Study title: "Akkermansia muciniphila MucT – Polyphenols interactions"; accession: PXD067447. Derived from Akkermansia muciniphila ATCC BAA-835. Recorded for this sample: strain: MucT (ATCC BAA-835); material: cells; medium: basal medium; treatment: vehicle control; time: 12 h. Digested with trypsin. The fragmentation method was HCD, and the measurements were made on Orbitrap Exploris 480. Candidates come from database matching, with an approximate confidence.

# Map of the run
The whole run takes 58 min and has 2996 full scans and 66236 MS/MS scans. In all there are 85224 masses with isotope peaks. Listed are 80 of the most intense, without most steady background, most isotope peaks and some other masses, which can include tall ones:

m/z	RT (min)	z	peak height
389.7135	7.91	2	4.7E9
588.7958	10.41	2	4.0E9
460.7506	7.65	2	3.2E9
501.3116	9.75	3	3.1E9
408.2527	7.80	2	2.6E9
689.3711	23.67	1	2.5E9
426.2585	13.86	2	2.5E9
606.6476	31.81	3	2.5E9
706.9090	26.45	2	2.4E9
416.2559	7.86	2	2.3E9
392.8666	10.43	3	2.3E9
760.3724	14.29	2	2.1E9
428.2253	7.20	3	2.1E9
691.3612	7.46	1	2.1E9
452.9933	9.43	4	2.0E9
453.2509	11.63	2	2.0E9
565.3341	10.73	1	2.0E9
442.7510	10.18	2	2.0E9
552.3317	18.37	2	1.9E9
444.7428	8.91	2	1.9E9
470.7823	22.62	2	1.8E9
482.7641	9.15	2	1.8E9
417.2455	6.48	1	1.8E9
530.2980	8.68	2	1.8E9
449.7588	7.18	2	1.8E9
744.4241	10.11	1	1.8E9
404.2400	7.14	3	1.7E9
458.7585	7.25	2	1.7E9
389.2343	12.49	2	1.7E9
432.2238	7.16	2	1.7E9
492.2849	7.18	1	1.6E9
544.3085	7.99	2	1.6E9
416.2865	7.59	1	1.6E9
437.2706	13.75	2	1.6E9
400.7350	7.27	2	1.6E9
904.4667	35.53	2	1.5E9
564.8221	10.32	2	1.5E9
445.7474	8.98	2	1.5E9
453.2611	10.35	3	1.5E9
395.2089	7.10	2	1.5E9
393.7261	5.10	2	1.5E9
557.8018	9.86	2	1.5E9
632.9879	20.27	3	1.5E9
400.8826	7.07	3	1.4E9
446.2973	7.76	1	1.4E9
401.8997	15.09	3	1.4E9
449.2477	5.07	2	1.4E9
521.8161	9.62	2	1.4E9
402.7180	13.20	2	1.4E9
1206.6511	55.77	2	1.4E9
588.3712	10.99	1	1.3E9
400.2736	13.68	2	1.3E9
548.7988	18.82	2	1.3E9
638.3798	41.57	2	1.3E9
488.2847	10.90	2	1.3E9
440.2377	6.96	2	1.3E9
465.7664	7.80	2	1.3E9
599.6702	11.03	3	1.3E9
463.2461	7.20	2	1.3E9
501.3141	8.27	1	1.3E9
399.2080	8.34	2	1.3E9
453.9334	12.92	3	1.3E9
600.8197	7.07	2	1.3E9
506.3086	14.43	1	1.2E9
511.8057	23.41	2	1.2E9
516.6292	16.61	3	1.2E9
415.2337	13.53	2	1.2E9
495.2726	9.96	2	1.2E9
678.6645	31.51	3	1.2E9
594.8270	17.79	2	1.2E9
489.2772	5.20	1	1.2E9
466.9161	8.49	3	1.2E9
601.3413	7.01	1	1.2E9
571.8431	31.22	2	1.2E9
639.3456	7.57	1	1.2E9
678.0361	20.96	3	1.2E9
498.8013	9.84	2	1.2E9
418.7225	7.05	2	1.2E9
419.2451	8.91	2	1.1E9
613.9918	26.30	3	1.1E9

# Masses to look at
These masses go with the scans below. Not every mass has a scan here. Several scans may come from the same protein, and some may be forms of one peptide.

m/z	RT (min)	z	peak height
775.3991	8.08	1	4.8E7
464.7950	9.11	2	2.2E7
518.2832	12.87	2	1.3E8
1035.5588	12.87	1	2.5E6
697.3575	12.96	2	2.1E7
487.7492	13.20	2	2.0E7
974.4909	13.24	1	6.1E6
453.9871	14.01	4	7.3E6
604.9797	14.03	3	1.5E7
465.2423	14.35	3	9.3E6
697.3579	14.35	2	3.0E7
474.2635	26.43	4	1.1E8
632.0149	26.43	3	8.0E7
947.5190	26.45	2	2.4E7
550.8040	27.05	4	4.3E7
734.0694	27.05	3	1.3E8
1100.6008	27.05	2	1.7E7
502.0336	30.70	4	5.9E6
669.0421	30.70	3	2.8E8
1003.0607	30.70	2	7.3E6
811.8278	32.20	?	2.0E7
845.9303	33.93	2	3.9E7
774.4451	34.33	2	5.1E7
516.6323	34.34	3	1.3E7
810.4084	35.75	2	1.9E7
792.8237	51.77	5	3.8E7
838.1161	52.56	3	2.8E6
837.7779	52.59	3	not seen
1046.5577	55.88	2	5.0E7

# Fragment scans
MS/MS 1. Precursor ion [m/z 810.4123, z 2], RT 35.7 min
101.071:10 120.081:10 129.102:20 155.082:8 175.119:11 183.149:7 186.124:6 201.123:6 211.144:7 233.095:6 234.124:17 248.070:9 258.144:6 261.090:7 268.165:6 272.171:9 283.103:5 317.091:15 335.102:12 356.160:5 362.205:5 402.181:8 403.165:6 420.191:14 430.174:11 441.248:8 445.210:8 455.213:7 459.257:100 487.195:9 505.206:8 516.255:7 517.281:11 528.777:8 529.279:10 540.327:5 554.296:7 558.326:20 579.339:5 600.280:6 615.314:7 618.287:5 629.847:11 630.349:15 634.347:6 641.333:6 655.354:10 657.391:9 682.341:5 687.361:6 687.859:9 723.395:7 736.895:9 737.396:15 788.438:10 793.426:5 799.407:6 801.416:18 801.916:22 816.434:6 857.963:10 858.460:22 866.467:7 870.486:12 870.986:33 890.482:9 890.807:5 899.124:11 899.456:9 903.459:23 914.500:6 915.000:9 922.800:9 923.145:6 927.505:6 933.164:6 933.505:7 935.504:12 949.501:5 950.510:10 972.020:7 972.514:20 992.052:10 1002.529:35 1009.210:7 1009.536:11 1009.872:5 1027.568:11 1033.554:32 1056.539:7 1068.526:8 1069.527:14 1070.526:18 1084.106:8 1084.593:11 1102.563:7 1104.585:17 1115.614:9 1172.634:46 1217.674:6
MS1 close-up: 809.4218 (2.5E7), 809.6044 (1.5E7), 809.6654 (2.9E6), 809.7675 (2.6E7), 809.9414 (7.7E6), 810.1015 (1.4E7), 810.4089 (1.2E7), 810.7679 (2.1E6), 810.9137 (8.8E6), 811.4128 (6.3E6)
Fragment annotation: 101.071 = imm Q, 129.102 = y1-18, 248.070 = b3, 258.144 = y2-17, 317.091 = b4-18, 335.102 = b4, 362.205 = y3, 430.174 = b5-18, 441.248 = y4-18, 445.210 = internal VDMV, 459.257 = y4, 487.195 = b6-18, 505.206 = b6, 558.326 = y5, 600.280 = b7-18, 618.287 = b7, 657.391 = y6, 788.438 = y7, 903.459 = y8, 1002.529 = y9, 1115.614 = y10, 1172.634 = y11
Match: SGCSIGIVDMVVPSQK
Assignment confidence: confident, 99%
From: DNA-directed RNA polymerase subunit beta' (rpoC, B2UQY1)
Probable co-eluting peptide: NFPGLPLEDVQIAPGSNVHAVPR/3 at m/z 809.77, with 175.119 = y1, 272.171 = y2, 529.279 = b5, 579.339 = y5, 1033.554 = y10, 1104.585 = y11, 1217.674 = y12

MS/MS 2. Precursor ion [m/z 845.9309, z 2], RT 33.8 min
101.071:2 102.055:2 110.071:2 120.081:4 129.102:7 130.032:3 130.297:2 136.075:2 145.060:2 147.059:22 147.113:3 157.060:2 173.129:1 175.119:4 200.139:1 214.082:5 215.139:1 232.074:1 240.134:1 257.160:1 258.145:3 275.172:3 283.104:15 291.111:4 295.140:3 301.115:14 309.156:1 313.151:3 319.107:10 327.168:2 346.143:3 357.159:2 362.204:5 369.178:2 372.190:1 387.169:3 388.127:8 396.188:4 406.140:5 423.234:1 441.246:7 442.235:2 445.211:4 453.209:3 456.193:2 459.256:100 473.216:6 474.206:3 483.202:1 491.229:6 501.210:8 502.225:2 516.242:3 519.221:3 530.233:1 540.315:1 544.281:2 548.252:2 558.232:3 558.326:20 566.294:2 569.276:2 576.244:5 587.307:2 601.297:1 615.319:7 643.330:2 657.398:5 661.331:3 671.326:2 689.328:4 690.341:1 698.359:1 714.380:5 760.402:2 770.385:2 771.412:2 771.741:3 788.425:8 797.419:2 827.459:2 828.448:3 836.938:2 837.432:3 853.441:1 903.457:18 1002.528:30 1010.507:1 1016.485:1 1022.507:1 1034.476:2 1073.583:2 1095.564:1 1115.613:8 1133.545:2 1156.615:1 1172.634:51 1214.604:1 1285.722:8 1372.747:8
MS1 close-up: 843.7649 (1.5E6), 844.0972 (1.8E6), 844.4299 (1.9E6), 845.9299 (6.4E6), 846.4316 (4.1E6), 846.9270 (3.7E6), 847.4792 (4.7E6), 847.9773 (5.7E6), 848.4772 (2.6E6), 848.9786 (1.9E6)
Against scan 1, the neutral mass is about 71.04 Da heavier. Recurring here: that scan's y4, y5, y6, y7, y8, y9, y10 and y11. Shifted by that mass: that scan's b3 to 319.107, b4 to 406.140, b6 to 576.244, b7 to 689.328.
Fragment annotation: 101.071 = imm Q, 129.102 = y1-18, 145.060 = b2, 147.113 = y1, 232.074 = internal GC[Propionamide], 257.160 = y2-18, 258.145 = y2-17, 275.172 = y2, 291.111 = a3, 295.140 = internal PSQ-18, 313.151 = internal PSQ, 319.107 = b3, 346.143 = internal VDM, 362.204 = y3, 388.127 = b4-18, 406.140 = b4, 441.246 = y4-18, 442.235 = y4-17, 445.211 = internal VDMV, 459.256 = y4, 491.229 = a5, 501.210 = b5-18, 519.221 = b5, 540.315 = y5-18, 548.252 = a6, 558.232 = b6-18, 558.326 = y5, 576.244 = b6, 657.398 = y6, 661.331 = a7, 671.326 = b7-18, 689.328 = b7, 770.385 = b8-18, 771.412 = y7-17, 788.425 = y7, 903.457 = y8, 1002.528 = y9, 1034.476 = b10, 1115.613 = y10, 1133.545 = b11, 1172.634 = y11, 1214.604 = b12-18, 1285.722 = y12, 1372.747 = y13
Match: SGC[Propionamide]SIGIVDMVVPSQK
Assignment confidence: probable, 90%
From: DNA-directed RNA polymerase subunit beta' (rpoC, B2UQY1)

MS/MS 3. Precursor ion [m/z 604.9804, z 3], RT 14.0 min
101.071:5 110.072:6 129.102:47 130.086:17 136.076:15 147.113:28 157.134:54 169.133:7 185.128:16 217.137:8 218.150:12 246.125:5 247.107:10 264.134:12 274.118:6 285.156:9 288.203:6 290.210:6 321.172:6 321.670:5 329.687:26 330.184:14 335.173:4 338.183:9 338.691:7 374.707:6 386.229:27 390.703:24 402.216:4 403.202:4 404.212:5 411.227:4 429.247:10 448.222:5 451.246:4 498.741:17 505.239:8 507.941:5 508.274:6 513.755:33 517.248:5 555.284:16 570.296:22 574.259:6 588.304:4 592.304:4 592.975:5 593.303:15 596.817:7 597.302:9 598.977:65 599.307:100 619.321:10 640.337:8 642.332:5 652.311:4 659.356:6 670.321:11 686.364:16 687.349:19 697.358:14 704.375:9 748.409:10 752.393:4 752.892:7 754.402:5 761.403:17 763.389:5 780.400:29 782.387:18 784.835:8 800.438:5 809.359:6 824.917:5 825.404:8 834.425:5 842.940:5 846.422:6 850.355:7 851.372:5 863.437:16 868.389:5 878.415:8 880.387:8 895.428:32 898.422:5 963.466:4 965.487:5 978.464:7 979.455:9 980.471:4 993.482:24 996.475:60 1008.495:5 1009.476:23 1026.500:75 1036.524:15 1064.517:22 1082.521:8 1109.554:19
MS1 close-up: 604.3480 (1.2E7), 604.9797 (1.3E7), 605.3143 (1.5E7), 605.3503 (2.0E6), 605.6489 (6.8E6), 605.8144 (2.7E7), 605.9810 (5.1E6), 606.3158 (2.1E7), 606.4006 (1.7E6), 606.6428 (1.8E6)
Fragment annotation: 101.071 = a1, 129.102 = y1-18, 130.086 = y1-17, 136.076 = imm Y, 147.113 = y1, 264.134 = a2, 274.118 = b2-18, 285.156 = internal NGI, 390.703 = y6^2+, 402.216 = b3-18, 403.202 = b3-17, 448.222 = y7^2+, 451.246 = b8-17^2+, 498.741 = y8^2+, 507.941 = y13^3+, 508.274 = y13^3+ 13C, 555.284 = y9^2+, 574.259 = b5-17, 598.977 = parent-18^3+, 599.307 = parent-17^3+, 640.337 = y11^2+, 686.364 = b6-18, 687.349 = b6-17, 697.358 = y12^2+, 704.375 = b6, 752.393 = y13-18^2+, 752.892 = y13-17^2+, 761.403 = y13^2+, 780.400 = y6, 800.438 = b7-17, 824.917 = b14-18^2+, 825.404 = b14-17^2+, 834.425 = y14-17^2+, 842.940 = y14^2+, 895.428 = y7, 978.464 = y8-18, 979.455 = y8-17, 996.475 = y8, 1109.554 = y9
Match: QYKNGIITDGERYQK
Assignment confidence: confident, 99%
From: DNA-directed RNA polymerase subunit beta' (rpoC, B2UQY1)
Probable co-eluting peptide: AIYDRYPNAK/2 at m/z 605.82, with 185.128 = b2, 218.150 = y2, 429.247 = y4, 619.321 = b5, 748.409 = y6, 782.387 = b6, 863.437 = y7, 993.482 = b8, 1026.500 = y8, 1064.517 = b9

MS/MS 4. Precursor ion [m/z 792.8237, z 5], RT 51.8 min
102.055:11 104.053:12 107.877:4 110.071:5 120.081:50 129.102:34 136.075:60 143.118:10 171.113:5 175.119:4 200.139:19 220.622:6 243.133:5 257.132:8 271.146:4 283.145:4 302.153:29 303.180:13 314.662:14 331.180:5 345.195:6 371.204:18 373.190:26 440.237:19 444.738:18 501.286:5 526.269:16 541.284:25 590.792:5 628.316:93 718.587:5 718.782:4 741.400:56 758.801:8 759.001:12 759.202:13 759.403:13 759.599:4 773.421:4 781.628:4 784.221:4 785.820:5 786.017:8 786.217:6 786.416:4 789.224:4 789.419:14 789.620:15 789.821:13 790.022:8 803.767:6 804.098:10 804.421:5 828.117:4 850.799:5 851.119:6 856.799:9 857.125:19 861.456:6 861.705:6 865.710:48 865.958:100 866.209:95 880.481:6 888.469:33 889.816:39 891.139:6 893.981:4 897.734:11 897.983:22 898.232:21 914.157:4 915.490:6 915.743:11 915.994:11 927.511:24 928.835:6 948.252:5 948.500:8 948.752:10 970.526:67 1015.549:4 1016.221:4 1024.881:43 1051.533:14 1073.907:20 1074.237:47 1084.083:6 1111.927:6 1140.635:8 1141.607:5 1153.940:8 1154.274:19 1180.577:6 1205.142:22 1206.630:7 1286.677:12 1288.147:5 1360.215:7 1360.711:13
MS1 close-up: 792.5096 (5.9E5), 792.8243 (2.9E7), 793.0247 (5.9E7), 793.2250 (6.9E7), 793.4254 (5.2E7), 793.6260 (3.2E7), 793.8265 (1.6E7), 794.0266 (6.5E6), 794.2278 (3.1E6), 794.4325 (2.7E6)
Fragment annotation: 102.055 = imm E, 104.053 = imm M, 110.071 = imm H, 120.081 = imm F, 136.075 = imm Y, 143.118 = a2, 171.113 = b2, 175.119 = y1, 200.139 = internal AK, 220.622 = y4^2+, 243.133 = internal EI, 271.146 = y5^2+, 302.153 = b3, 303.180 = y3, 314.662 = y6^2+, 331.180 = internal MAK, 345.195 = a4, 371.204 = y7^2+, 373.190 = b4, 440.237 = y4, 444.738 = y8^2+, 501.286 = b5, 526.269 = y9^2+, 541.284 = y5, 590.792 = y10^2+, 628.316 = y6, 741.400 = y7, 758.801 = y34^5+, 759.001 = y34^5+ 13C, 759.202 = y34^5+ 13C2, 759.403 = y34^5+ 13C3, 789.224 = parent-18^5+, 789.419 = parent-17^5+, 789.620 = parent-17^5+ 13C, 789.821 = parent-17^5+ 13C2, 790.022 = parent-17^5+ 13C3, 856.799 = b24^3+, 888.469 = y8, 889.816 = b25^3+, 927.511 = b26^3+, 970.526 = b27^3+, 1024.881 = b28^3+, 1051.533 = y9, 1073.907 = b29^3+, 1074.237 = b29^3+ 13C, 1153.940 = y31^3+, 1154.274 = y31^3+ 13C, 1180.577 = y10
Match: GLMAKPSGEIIERPITANFREGLSVLEYFISTHGAR
Assignment confidence: probable, 90%
From: DNA-directed RNA polymerase subunit beta' (rpoC, B2UQY1)

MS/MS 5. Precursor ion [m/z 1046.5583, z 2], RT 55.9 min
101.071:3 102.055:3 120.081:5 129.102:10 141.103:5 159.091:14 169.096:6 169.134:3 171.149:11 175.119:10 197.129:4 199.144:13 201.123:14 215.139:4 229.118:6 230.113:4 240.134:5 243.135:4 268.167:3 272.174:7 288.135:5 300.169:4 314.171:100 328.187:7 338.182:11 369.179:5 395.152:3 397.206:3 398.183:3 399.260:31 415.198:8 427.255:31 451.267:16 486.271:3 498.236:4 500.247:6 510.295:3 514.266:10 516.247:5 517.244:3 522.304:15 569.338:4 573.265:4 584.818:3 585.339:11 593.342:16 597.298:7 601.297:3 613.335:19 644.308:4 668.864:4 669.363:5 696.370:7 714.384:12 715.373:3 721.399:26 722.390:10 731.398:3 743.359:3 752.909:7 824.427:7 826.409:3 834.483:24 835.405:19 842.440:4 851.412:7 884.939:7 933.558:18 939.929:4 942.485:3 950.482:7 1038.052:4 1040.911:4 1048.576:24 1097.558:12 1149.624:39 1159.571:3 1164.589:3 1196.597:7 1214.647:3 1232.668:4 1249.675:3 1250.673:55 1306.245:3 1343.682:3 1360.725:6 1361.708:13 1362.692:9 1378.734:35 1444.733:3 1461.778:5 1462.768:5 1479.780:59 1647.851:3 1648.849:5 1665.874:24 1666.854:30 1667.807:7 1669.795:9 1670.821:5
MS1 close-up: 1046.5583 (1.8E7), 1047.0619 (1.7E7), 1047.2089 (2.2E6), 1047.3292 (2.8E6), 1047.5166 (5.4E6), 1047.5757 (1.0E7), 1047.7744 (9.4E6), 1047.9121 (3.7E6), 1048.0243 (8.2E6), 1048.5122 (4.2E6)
Fragment annotation: 101.071 = imm Q, 159.091 = imm W, 171.149 = a2, 175.119 = y1, 199.144 = b2, 201.123 = internal DI-28, 229.118 = internal DI, 230.113 = internal TQ, 272.174 = internal IW-28, 288.135 = internal WT, 300.169 = internal IW, 314.171 = b3, 328.187 = internal VDI, 338.182 = y2, 399.260 = a4, 415.198 = internal DIW, 427.255 = b4, 451.267 = y3, 514.266 = internal VDIW, 516.247 = internal DIWT, 517.244 = internal WTQT, 522.304 = y4, 585.339 = a5, 593.342 = y5, 613.335 = b5, 696.370 = b6-18, 714.384 = b6, 721.399 = y6, 824.427 = b7-18, 834.483 = y7, 842.440 = b7, 933.558 = y8, 1038.052 = parent-17^2+, 1048.576 = y9, 1149.624 = y10, 1159.571 = b10, 1232.668 = y11-18, 1250.673 = y11, 1360.725 = y12-18, 1361.708 = y12-17, 1378.734 = y12, 1461.778 = y13-18, 1479.780 = y13, 1647.851 = y14-18, 1648.849 = y14-18 13C, 1665.874 = y14
Match: VVDIWTQTTDVIQAALYR
Assignment confidence: confident, 99%
From: DNA-directed RNA polymerase subunit beta' (rpoC, B2UQY1)

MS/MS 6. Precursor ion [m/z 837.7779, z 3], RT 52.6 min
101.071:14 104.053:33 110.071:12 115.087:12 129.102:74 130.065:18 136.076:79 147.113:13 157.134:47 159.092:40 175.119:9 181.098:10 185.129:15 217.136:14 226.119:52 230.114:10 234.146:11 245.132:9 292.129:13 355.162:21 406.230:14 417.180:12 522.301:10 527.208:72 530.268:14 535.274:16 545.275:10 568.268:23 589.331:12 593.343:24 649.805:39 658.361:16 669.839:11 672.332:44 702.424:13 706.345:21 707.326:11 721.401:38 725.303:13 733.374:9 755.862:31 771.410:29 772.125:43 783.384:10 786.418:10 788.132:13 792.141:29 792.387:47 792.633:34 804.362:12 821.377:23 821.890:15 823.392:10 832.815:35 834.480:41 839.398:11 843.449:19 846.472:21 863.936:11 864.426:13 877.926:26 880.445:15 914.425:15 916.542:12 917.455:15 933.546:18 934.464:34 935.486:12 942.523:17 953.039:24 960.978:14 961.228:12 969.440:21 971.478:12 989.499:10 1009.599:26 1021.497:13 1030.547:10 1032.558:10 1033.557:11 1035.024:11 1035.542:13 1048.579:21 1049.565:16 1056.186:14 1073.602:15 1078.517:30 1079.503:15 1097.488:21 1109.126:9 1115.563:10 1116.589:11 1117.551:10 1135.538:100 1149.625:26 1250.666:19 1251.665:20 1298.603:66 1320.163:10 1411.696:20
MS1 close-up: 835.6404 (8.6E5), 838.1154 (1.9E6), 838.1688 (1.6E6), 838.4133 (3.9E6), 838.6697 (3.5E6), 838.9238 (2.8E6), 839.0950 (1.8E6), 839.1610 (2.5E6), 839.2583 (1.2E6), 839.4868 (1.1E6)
Relative to scan 5, this peptide measures about 419.21 Da heavier. Recurring here: that scan's y4, y5, y6, y7, y8, y9, y10 and y11. Moved by the same mass: that scan's b3 to 733.374 (b6 here), b4 to 846.472 (b7 here), b5 to 1032.558 (b8 here).
Fragment annotation: 101.071 = imm Q, 136.076 = imm Y, 159.092 = imm W, 175.119 = y1, 292.129 = b2, 522.301 = y4, 593.343 = y5, 721.401 = y6, 733.374 = b6, 834.480 = y7, 846.472 = b7, 916.542 = y8-17, 933.546 = y8, 1032.558 = b8, 1033.557 = b8 13C, 1048.579 = y9, 1116.589 = b9-17, 1149.625 = y10, 1250.666 = y11, 1251.665 = y11 13C
Match: YQKVVDIWTQTTDVIQAALYR
Assignment confidence: confident, 99%
From: DNA-directed RNA polymerase subunit beta' (rpoC, B2UQY1)
Probable co-eluting peptide: ALPQEGDPTLMQKIGDMILYGGSYVHETASK/4 at m/z 838.17, with 147.113 = y1, 185.129 = b2, 234.146 = y2, 406.230 = y4, 535.274 = y5, 672.332 = y6, 934.464 = y8, 1021.497 = y9, 1078.517 = y10, 1135.538 = y11, 1298.603 = y12

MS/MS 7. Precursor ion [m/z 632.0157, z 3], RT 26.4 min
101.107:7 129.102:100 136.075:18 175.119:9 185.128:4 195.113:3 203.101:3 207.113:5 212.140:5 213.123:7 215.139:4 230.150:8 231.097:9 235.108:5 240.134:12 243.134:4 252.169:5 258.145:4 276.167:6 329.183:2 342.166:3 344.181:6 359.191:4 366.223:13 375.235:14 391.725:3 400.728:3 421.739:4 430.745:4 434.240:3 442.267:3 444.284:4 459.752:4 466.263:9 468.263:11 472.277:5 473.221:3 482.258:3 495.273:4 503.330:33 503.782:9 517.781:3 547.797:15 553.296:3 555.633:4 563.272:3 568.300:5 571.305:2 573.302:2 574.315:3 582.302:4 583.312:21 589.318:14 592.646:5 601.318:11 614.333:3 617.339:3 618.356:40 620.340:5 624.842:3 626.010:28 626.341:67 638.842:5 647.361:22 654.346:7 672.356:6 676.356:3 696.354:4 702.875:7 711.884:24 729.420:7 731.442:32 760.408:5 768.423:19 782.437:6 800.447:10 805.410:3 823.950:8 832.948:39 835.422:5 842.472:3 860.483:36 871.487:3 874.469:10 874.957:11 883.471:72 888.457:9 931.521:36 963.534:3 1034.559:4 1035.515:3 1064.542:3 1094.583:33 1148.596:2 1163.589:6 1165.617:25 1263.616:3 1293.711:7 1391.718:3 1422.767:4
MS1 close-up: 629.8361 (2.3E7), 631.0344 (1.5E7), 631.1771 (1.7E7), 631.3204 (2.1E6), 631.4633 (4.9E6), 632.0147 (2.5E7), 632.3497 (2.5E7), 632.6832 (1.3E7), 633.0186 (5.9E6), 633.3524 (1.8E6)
Fragment annotation: 101.107 = a1, 136.075 = imm Y, 175.119 = y1, 203.101 = internal TE-28, 207.113 = internal AY-28, 212.140 = b2-18, 213.123 = b2-17, 215.139 = internal EI-28, 230.150 = b2, 231.097 = internal TE, 235.108 = internal AY, 240.134 = internal EK-18, 243.134 = internal EI, 252.169 = y4^2+, 258.145 = internal EK, 276.167 = y2, 329.183 = internal EKA, 342.166 = b3-17, 344.181 = internal TEI, 359.191 = b3, 366.223 = y6^2+, 375.235 = y3, 391.725 = b7-18^2+, 400.728 = b7^2+, 421.739 = y7-18^2+, 430.745 = y7^2+, 434.240 = internal KAYA, 442.267 = internal IEKA, 444.284 = a4, 466.263 = y8^2+, 472.277 = b4, 473.221 = internal TEIE, 482.258 = b8^2+, 503.330 = y4, 517.781 = b9^2+, 547.797 = y9^2+, 555.633 = y14^3+, 573.302 = b10-18^2+, 574.315 = y10-18^2+, 582.302 = b10^2+, 583.312 = y10^2+, 589.318 = y15^3+, 601.318 = b5, 618.356 = y5, 626.010 = parent-18^3+, 626.341 = parent-17^3+, 638.842 = b11^2+, 647.361 = y11^2+, 696.354 = b12^2+, 702.875 = y12-18^2+, 711.884 = y12^2+, 729.420 = b6, 731.442 = y6, 760.408 = b13^2+, 768.423 = y13^2+, 782.437 = b7-18, 800.447 = b7, 823.950 = y14-18^2+, 832.948 = y14^2+, 842.472 = y7-18, 860.483 = y7, 874.469 = y15-18^2+, 874.957 = y15-17^2+, 883.471 = y15^2+, 931.521 = y8, 1034.559 = b9, 1094.583 = y9, 1148.596 = y10-17, 1163.589 = b10, 1165.617 = y10, 1293.711 = y11, 1391.718 = b12, 1422.767 = y12
Match: KTEIEKAYAELDKVTR
Assignment confidence: confident, 99%
From: DNA-directed RNA polymerase subunit beta' (rpoC, B2UQY1)

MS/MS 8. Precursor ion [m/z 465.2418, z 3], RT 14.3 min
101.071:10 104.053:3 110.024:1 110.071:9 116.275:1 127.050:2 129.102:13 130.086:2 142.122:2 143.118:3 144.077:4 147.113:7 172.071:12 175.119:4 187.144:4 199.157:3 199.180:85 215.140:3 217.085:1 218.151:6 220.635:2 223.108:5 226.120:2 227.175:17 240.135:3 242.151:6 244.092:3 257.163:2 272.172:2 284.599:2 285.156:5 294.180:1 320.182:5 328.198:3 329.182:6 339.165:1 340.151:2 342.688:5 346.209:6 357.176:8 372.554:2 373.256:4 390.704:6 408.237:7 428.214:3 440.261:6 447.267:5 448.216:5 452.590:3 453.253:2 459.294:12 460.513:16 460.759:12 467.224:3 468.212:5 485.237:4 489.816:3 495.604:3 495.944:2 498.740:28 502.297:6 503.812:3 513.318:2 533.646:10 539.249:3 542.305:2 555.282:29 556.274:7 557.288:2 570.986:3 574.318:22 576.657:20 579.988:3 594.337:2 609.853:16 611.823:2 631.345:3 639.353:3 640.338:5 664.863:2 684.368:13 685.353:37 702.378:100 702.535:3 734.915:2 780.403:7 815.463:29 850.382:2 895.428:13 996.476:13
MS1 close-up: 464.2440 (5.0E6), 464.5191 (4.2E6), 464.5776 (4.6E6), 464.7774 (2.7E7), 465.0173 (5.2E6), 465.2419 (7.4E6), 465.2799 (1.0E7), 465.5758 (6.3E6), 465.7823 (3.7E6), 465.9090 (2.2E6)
Relative to scan 3, this peptide measures about 419.22 Da lighter. Recurring here: that scan's y6, y6^2+, y7, y7^2+, y8, y8^2+, y9^2+ and y11^2+. Shifted by that mass: that scan's b6 to 285.156 (b3 here).
Fragment annotation: 101.071 = imm Q, 129.102 = y1-18, 130.086 = y1-17, 144.077 = a2, 147.113 = y1, 172.071 = b2, 257.163 = a3, 285.156 = b3, 390.704 = y6^2+, 448.216 = y7^2+, 498.740 = y8^2+, 555.282 = y9^2+, 594.337 = y4, 611.823 = y10^2+, 640.338 = y11^2+, 780.403 = y6, 895.428 = y7, 996.476 = y8
Match: NGIITDGERYQK
Assignment confidence: confident, 99%
From: DNA-directed RNA polymerase subunit beta' (rpoC, B2UQY1)
Probable co-eluting peptide: IIQDLQAK/2 at m/z 464.78, with 218.151 = y2, 227.175 = b2, 346.209 = y3, 459.294 = y4, 574.318 = y5, 702.378 = y6, 815.463 = y7

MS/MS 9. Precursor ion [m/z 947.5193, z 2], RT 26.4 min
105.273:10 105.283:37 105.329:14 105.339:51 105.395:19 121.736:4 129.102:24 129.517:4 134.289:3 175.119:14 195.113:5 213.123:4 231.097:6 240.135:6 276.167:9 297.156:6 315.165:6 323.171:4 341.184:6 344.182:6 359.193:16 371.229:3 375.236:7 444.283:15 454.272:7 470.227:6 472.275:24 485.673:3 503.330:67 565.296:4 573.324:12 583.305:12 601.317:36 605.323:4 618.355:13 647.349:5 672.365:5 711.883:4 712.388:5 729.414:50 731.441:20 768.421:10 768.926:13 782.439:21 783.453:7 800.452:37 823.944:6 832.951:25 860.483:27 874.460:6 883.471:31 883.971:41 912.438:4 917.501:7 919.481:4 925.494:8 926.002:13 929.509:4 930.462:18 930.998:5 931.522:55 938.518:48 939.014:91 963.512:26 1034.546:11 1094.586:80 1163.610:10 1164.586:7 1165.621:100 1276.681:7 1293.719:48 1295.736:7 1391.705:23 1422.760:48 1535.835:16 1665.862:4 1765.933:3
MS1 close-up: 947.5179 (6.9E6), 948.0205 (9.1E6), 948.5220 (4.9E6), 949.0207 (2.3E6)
The same neutral mass as scan 7, in a different charge state and at about the same time. The peaks in common include scan 7's y9, y10, y11, y12, y12^2+, y13^2+, y14^2+ and y15^2+.
Fragment annotation: 175.119 = y1, 213.123 = b2-17, 231.097 = internal TE, 276.167 = y2, 341.184 = b3-18, 344.182 = internal TEI, 359.193 = b3, 371.229 = internal IEK, 375.236 = y3, 444.283 = a4, 454.272 = b4-18, 472.275 = b4, 503.330 = y4, 573.324 = a5, 601.317 = b5, 618.355 = y5, 711.883 = y12^2+, 712.388 = b6-17, 729.414 = b6, 731.441 = y6, 768.421 = y13^2+, 768.926 = y13^2+ 13C, 782.439 = b7-18, 800.452 = b7, 823.944 = y14-18^2+, 832.951 = y14^2+, 860.483 = y7, 874.460 = y15-18^2+, 883.471 = y15^2+, 883.971 = y15^2+ 13C, 931.522 = y8, 938.518 = parent-18^2+, 939.014 = parent-17^2+, 963.512 = b8, 1034.546 = b9, 1094.586 = y9, 1165.621 = y10, 1276.681 = b11, 1293.719 = y11, 1391.705 = b12, 1422.760 = y12, 1535.835 = y13, 1765.933 = y15
Match: KTEIEKAYAELDKVTR
Assignment confidence: confident, 99%
From: DNA-directed RNA polymerase subunit beta' (rpoC, B2UQY1)

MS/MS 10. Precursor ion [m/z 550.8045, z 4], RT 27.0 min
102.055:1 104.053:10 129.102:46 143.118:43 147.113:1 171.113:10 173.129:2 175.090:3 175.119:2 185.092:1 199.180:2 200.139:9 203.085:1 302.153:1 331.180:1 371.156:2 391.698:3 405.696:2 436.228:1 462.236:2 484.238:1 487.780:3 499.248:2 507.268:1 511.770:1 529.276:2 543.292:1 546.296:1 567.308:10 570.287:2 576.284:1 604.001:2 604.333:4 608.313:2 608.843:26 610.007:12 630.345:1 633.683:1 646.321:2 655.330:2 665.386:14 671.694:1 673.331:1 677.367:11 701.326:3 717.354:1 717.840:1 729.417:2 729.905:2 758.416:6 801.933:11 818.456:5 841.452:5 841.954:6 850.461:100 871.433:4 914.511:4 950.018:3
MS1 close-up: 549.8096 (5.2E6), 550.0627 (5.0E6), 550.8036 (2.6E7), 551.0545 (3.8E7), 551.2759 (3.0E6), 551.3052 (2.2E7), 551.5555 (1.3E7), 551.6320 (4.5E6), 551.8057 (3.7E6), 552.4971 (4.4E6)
Relative to scan 4, this peptide measures about 1759.89 Da lighter. The peaks in common include scan 4's b2, b3 and y1. Shifted by that mass, divided by the ion's charge: that scan's y31^3+ to 567.308 (y15^3+ here).
Fragment annotation: 102.055 = imm E, 104.053 = imm M, 143.118 = a2, 171.113 = b2, 175.090 = internal MA-28, 175.119 = y1, 185.092 = internal PS, 200.139 = internal AK, 203.085 = internal MA, 302.153 = b3, 331.180 = internal MAK, 371.156 = internal PSGE, 436.228 = y3, 484.238 = internal PSGEI, 487.780 = y8^2+, 507.268 = y4, 543.292 = y9-18^2+, 546.296 = parent-18^4+, 567.308 = y15^3+, 608.313 = y5, 608.843 = y10^2+, 610.007 = y16^3+, 633.683 = y17^3+, 665.386 = y11^2+, 677.367 = y18^3+, 729.905 = y12^2+, 758.416 = y13^2+, 801.933 = y14^2+, 818.456 = y7, 841.452 = y15-18^2+, 841.954 = y15-17^2+, 850.461 = y15^2+, 871.433 = b9, 914.511 = y16^2+, 950.018 = y17^2+
Match: GLMAKPSGEIIERPITANFR
Assignment confidence: confident, 99%
From: DNA-directed RNA polymerase subunit beta' (rpoC, B2UQY1)

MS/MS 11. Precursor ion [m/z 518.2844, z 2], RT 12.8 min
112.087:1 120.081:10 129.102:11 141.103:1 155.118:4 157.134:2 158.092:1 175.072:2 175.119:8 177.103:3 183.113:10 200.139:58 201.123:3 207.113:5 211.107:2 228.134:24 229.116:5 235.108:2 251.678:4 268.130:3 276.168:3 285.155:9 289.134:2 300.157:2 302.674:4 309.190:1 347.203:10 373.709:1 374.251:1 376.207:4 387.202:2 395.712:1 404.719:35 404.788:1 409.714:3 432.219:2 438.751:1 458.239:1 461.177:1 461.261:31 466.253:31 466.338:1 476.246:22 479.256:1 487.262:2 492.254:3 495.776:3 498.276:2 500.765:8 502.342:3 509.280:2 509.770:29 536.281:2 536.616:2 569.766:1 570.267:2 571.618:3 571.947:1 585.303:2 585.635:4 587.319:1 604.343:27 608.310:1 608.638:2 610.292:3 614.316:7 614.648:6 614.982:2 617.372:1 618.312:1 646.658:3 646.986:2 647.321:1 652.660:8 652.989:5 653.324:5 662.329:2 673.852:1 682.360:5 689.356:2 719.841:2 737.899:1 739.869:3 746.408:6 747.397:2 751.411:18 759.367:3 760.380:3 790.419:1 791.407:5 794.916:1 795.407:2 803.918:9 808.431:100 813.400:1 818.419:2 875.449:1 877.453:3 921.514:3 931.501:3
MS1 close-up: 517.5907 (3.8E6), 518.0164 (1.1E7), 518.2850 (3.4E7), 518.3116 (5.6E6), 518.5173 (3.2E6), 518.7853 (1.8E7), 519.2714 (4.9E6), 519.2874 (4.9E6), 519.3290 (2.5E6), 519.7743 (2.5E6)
Fragment annotation: 112.087 = imm R-17, 120.081 = imm F, 158.092 = y1-17, 175.119 = y1, 200.139 = a2, 211.107 = b2-17, 228.134 = b2, 268.130 = b3-17, 276.168 = y2, 285.155 = b3, 302.674 = y5^2+, 347.203 = y3, 376.207 = y6^2+, 395.712 = y7-18^2+, 404.719 = y7^2+, 458.239 = y4-18, 461.261 = y8^2+, 476.246 = y4, 509.280 = parent-18^2+, 509.770 = parent-17^2+, 587.319 = y5-17, 604.343 = y5, 689.356 = b6, 751.411 = y6, 790.419 = y7-18, 791.407 = y7-17, 808.431 = y7, 921.514 = y8
Match: NLGFKEATR
Assignment confidence: confident, 99%
From: DNA-directed RNA polymerase subunit beta' (rpoC, B2UQY1)

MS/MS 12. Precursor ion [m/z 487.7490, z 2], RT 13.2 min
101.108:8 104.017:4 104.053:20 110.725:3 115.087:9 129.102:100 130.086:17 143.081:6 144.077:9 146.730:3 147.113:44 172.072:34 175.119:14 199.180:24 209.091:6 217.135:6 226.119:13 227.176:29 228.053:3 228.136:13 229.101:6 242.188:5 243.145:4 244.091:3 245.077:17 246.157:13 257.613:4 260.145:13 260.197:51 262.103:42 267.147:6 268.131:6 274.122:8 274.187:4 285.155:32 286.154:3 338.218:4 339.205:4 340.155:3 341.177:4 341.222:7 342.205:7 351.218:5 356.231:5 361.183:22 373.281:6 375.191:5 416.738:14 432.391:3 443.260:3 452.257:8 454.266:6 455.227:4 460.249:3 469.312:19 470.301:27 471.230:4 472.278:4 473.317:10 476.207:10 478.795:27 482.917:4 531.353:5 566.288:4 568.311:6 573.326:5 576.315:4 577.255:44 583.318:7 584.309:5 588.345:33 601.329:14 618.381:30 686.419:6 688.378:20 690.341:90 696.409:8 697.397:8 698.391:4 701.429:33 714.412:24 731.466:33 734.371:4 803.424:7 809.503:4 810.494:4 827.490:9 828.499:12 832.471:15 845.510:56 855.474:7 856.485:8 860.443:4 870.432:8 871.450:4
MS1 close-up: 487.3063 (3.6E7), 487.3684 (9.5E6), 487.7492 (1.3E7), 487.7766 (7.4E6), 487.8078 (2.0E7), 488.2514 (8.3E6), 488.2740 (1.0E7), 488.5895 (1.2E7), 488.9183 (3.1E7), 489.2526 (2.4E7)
Relative to scan 8, the neutral mass is about 419.22 Da lighter. The peaks in common include that scan's b2 and b3. Shifted by that mass: that scan's y4 to 175.119 (y1 here), y6 to 361.183 (y3 here), y7 to 476.207 (y4 here), y8 to 577.255 (y5 here).
Fragment annotation: 144.077 = a2, 172.072 = b2, 175.119 = y1, 267.147 = b3-18, 268.131 = b3-17, 285.155 = b3, 286.154 = y2-18, 361.183 = y3, 476.207 = y4, 577.255 = y5, 690.341 = y6, 803.424 = y7, 860.443 = y8
Match: NGIITDGER
Assignment confidence: confident, 99%
From: DNA-directed RNA polymerase subunit beta' (rpoC, B2UQY1)
Probable co-eluting peptide: KNLSGTILK/2 at m/z 487.31, with 147.113 = y1, 243.145 = b2, 260.197 = y2, 356.231 = b3, 373.281 = y3, 443.260 = b4, 601.329 = b6, 618.381 = y6, 714.412 = b7, 731.466 = y7, 845.510 = y8

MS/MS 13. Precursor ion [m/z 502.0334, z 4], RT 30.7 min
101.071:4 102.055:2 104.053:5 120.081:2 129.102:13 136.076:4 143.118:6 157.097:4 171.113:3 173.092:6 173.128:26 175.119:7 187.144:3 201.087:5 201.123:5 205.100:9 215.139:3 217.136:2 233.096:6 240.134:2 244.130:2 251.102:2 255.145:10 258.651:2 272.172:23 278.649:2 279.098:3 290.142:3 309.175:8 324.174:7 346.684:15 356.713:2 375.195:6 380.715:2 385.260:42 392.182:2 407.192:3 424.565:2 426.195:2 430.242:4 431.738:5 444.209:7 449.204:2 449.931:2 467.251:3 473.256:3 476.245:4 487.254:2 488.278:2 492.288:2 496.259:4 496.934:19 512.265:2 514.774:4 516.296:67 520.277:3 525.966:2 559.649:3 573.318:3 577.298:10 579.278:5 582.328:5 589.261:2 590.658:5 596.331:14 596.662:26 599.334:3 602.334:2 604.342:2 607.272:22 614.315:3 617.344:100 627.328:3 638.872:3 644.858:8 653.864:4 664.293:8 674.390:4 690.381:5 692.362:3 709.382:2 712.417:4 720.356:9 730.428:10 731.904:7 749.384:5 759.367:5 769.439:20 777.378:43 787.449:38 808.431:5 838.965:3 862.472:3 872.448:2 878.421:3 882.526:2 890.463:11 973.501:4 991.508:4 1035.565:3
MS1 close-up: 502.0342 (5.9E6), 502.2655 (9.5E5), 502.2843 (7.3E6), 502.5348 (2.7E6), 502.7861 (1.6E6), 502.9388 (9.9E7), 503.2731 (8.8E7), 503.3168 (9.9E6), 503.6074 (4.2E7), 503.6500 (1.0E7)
Relative to scan 11, this peptide measures about 969.55 Da heavier. The peaks in common include scan 11's y1, y4, y5 and y7.
Fragment annotation: 101.071 = imm Q, 102.055 = imm E, 120.081 = imm F, 173.128 = a2, 175.119 = y1, 201.123 = b2, 449.931 = y12^3+, 476.245 = y4, 525.966 = y14^3+, 559.649 = y15^3+, 582.328 = y10^2+, 602.334 = y16^3+, 604.342 = y5, 638.872 = y11^2+, 674.390 = y12^2+, 731.904 = y13^2+, 808.431 = y7, 838.965 = y15^2+, 1035.565 = y9
Match: TVQTLDALKNLGFKEATR
Assignment confidence: probable, 90%
From: DNA-directed RNA polymerase subunit beta' (rpoC, B2UQY1)
Probable co-eluting peptide: AEKDYIGLTMLPR/3 at m/z 502.94, with 201.087 = b2, 272.172 = y2, 444.209 = b4, 516.296 = y4, 607.272 = b5, 617.344 = y5, 720.356 = b6, 730.428 = y6, 777.378 = b7, 787.449 = y7, 890.463 = b8, 991.508 = b9

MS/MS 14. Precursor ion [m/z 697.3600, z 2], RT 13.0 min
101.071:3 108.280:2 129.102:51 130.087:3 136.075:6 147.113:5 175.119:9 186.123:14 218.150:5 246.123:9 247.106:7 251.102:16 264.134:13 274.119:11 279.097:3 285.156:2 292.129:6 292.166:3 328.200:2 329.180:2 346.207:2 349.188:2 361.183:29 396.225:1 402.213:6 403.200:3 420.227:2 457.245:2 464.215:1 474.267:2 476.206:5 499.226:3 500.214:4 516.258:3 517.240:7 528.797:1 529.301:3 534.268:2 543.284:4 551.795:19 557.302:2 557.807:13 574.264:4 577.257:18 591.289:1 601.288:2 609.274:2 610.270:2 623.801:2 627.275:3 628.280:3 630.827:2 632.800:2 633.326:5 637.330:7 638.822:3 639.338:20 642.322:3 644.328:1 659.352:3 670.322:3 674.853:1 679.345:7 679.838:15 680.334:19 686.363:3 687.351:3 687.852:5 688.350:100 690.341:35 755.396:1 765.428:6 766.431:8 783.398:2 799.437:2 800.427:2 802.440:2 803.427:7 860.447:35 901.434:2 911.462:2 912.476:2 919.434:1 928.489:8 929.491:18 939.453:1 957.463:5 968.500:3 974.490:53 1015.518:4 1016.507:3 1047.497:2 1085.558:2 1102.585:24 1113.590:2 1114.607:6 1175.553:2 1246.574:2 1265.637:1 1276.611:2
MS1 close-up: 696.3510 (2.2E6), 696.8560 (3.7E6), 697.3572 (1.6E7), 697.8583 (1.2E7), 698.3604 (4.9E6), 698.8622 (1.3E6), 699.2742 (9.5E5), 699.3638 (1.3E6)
Compared with scan 3, the neutral mass is about 419.21 Da lighter. Shifted by that mass, divided by the ion's charge: scan 3's y6 to 361.183 (y3 here), y7 to 476.206 (y4 here), y8 to 577.257 (y5 here), y9 to 690.341 (y6 here), y13^2+ to 551.795 (y10^2+ here).
Fragment annotation: 101.071 = a1, 136.075 = imm Y, 175.119 = y1, 264.134 = a2, 274.119 = b2-18, 285.156 = internal NGI, 292.129 = b2, 292.166 = internal YK, 361.183 = y3, 402.213 = y7^2+, 403.200 = b3-17, 420.227 = b3, 476.206 = y4, 516.258 = b4-18, 517.240 = b4-17, 534.268 = b4, 543.284 = y10-17^2+, 551.795 = y10^2+, 574.264 = b5-17, 577.257 = y5, 591.289 = b5, 633.326 = y11^2+, 686.363 = b6-18, 687.351 = b6-17, 688.350 = parent-18^2+, 690.341 = y6, 800.427 = b7-17, 803.427 = y7, 860.447 = y8, 957.463 = y9-17, 974.490 = y9, 1015.518 = b9-18, 1016.507 = b9-17, 1085.558 = y10-17, 1102.585 = y10, 1265.637 = y11
Match: QYKNGIITDGER
Assignment confidence: confident, 99%
From: DNA-directed RNA polymerase subunit beta' (rpoC, B2UQY1)

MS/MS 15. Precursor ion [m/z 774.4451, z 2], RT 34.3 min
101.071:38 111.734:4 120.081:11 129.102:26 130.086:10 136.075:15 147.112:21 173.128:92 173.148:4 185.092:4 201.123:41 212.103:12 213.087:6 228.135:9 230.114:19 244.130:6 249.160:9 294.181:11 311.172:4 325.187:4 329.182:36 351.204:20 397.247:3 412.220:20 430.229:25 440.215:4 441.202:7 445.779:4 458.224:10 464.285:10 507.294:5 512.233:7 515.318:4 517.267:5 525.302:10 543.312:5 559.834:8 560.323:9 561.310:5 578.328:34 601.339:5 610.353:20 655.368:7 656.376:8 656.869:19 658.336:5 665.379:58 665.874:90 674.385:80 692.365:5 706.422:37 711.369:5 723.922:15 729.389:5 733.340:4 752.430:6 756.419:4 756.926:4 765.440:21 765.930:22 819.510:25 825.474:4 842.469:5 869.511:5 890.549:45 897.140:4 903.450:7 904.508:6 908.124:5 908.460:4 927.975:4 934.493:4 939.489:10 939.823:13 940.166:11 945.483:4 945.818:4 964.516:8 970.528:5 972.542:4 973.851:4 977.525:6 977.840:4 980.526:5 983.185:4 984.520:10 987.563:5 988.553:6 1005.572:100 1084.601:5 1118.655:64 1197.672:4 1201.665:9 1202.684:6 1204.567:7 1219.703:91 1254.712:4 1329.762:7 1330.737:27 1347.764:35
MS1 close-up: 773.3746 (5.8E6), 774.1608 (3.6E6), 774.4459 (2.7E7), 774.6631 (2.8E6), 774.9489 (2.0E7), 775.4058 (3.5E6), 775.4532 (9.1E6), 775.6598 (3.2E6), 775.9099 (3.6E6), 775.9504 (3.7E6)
Compared with scan 13, this peptide measures about 457.23 Da lighter. Shared peaks include that scan's b2. Moved by the same mass, divided by the ion's charge: scan 13's y5 to 147.112 (y1 here), y7 to 351.204 (y3 here), y9 to 578.328 (y5 here), y12^2+ to 445.779 (y8^2+ here), y15^2+ to 610.353 (y11^2+ here).
Fragment annotation: 101.071 = imm Q, 120.081 = imm F, 129.102 = y1-18, 130.086 = y1-17, 147.112 = y1, 173.128 = a2, 201.123 = b2, 212.103 = internal QT-18, 228.135 = internal VQ, 230.114 = internal QT, 294.181 = y2, 311.172 = b3-18, 329.182 = b3, 351.204 = y3, 412.220 = b4-18, 430.229 = b4, 445.779 = y8^2+, 458.224 = internal QTLD, 464.285 = y4, 515.318 = a5, 525.302 = b5-18, 543.312 = b5, 559.834 = y10^2+, 561.310 = y5-17, 578.328 = y5, 610.353 = y11^2+, 658.336 = b6, 665.379 = y12-18^2+, 665.874 = y12-17^2+, 674.385 = y12^2+, 706.422 = y6, 711.369 = b7-18, 723.922 = y13^2+, 729.389 = b7, 765.440 = parent-18^2+, 765.930 = parent-17^2+, 819.510 = y7, 842.469 = b8, 890.549 = y8, 987.563 = y9-18, 988.553 = y9-17, 1005.572 = y9, 1084.601 = b10, 1118.655 = y10, 1197.672 = b11, 1202.684 = y11-17, 1219.703 = y11, 1254.712 = b12, 1329.762 = y12-18, 1330.737 = y12-17, 1347.764 = y12
Match: TVQTLDALKNLGFK
Assignment confidence: confident, 99%
From: DNA-directed RNA polymerase subunit beta' (rpoC, B2UQY1)

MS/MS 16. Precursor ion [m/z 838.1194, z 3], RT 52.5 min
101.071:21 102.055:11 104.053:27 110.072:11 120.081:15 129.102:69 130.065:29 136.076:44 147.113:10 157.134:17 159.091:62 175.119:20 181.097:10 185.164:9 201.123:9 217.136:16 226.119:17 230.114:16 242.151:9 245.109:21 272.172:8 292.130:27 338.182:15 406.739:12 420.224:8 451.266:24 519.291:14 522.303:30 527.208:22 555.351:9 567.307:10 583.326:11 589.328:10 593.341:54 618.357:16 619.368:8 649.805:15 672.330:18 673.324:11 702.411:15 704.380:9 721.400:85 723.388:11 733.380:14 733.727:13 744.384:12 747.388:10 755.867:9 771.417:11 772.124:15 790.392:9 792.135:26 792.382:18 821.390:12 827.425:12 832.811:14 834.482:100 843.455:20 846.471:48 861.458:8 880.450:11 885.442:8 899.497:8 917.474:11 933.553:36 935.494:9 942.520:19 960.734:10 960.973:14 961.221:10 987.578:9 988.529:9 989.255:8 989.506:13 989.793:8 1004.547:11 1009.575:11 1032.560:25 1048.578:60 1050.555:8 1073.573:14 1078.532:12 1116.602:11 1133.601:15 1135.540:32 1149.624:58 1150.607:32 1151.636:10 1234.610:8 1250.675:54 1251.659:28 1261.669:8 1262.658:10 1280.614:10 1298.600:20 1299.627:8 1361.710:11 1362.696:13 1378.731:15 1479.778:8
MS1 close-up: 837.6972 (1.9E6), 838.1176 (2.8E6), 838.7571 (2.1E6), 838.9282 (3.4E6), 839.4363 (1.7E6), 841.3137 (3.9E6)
Fragment annotation: 101.071 = imm Q, 136.076 = imm Y, 159.091 = imm W, 175.119 = y1, 230.114 = internal TQ, 242.151 = internal IQ, 292.130 = b2, 338.182 = y2, 420.224 = b3, 451.266 = y3, 519.291 = b4, 522.303 = y4, 567.307 = b9^2+, 593.341 = y5, 618.357 = b5, 721.400 = y6, 733.380 = b6, 834.482 = y7, 846.471 = b7, 933.553 = y8, 1032.560 = b8, 1048.578 = y9, 1133.601 = b9, 1149.624 = y10, 1250.675 = y11, 1361.710 = y12-17, 1362.696 = b11, 1378.731 = y12, 1479.778 = y13
Match: YQKVVDIWTQTTDVIQAALYR selected as M+1
Assignment confidence: confident, 99%
From: DNA-directed RNA polymerase subunit beta' (rpoC, B2UQY1)

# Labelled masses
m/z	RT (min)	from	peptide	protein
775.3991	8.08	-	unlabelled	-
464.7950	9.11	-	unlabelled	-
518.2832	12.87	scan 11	NLGFKEATR	rpoC
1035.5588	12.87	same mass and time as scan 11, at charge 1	NLGFKEATR	rpoC
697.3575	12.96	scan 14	QYKNGIITDGER	rpoC
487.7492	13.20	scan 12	NGIITDGER	rpoC
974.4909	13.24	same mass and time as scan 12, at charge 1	NGIITDGER	rpoC
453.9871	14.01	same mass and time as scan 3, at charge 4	QYKNGIITDGERYQK	rpoC
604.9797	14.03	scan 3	QYKNGIITDGERYQK	rpoC
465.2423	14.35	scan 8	NGIITDGERYQK	rpoC
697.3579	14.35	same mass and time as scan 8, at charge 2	NGIITDGERYQK	rpoC
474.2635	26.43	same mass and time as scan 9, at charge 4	KTEIEKAYAELDKVTR	rpoC
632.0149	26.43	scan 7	KTEIEKAYAELDKVTR	rpoC
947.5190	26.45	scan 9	KTEIEKAYAELDKVTR	rpoC
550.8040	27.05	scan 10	GLMAKPSGEIIERPITANFR	rpoC
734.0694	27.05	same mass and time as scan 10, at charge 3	GLMAKPSGEIIERPITANFR	rpoC
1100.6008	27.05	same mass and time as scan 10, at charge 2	GLMAKPSGEIIERPITANFR	rpoC
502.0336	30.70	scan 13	TVQTLDALKNLGFKEATR	rpoC
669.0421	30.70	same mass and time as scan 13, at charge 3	TVQTLDALKNLGFKEATR	rpoC
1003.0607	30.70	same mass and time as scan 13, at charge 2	TVQTLDALKNLGFKEATR	rpoC
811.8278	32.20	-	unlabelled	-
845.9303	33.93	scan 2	SGC[Propionamide]SIGIVDMVVPSQK	rpoC
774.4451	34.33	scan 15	TVQTLDALKNLGFK	rpoC
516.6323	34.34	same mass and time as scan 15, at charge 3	TVQTLDALKNLGFK	rpoC
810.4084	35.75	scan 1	SGCSIGIVDMVVPSQK	rpoC
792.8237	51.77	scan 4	GLMAKPSGEIIERPITANFREGLSVLEYFISTHGAR	rpoC
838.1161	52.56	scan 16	YQKVVDIWTQTTDVIQAALYR selected as M+1	rpoC
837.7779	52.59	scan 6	YQKVVDIWTQTTDVIQAALYR	rpoC
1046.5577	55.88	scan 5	VVDIWTQTTDVIQAALYR	rpoC

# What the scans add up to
- Scans 1, 2, 3, 4, 5, 6, 7, 8, 9, 10, 11, 12, 13, 14, 15 and 16: 13 peptides of DNA-directed RNA polymerase subunit beta' (rpoC, B2UQY1). These scans cover residues 628-710 and 747-782 of its 1398 residues.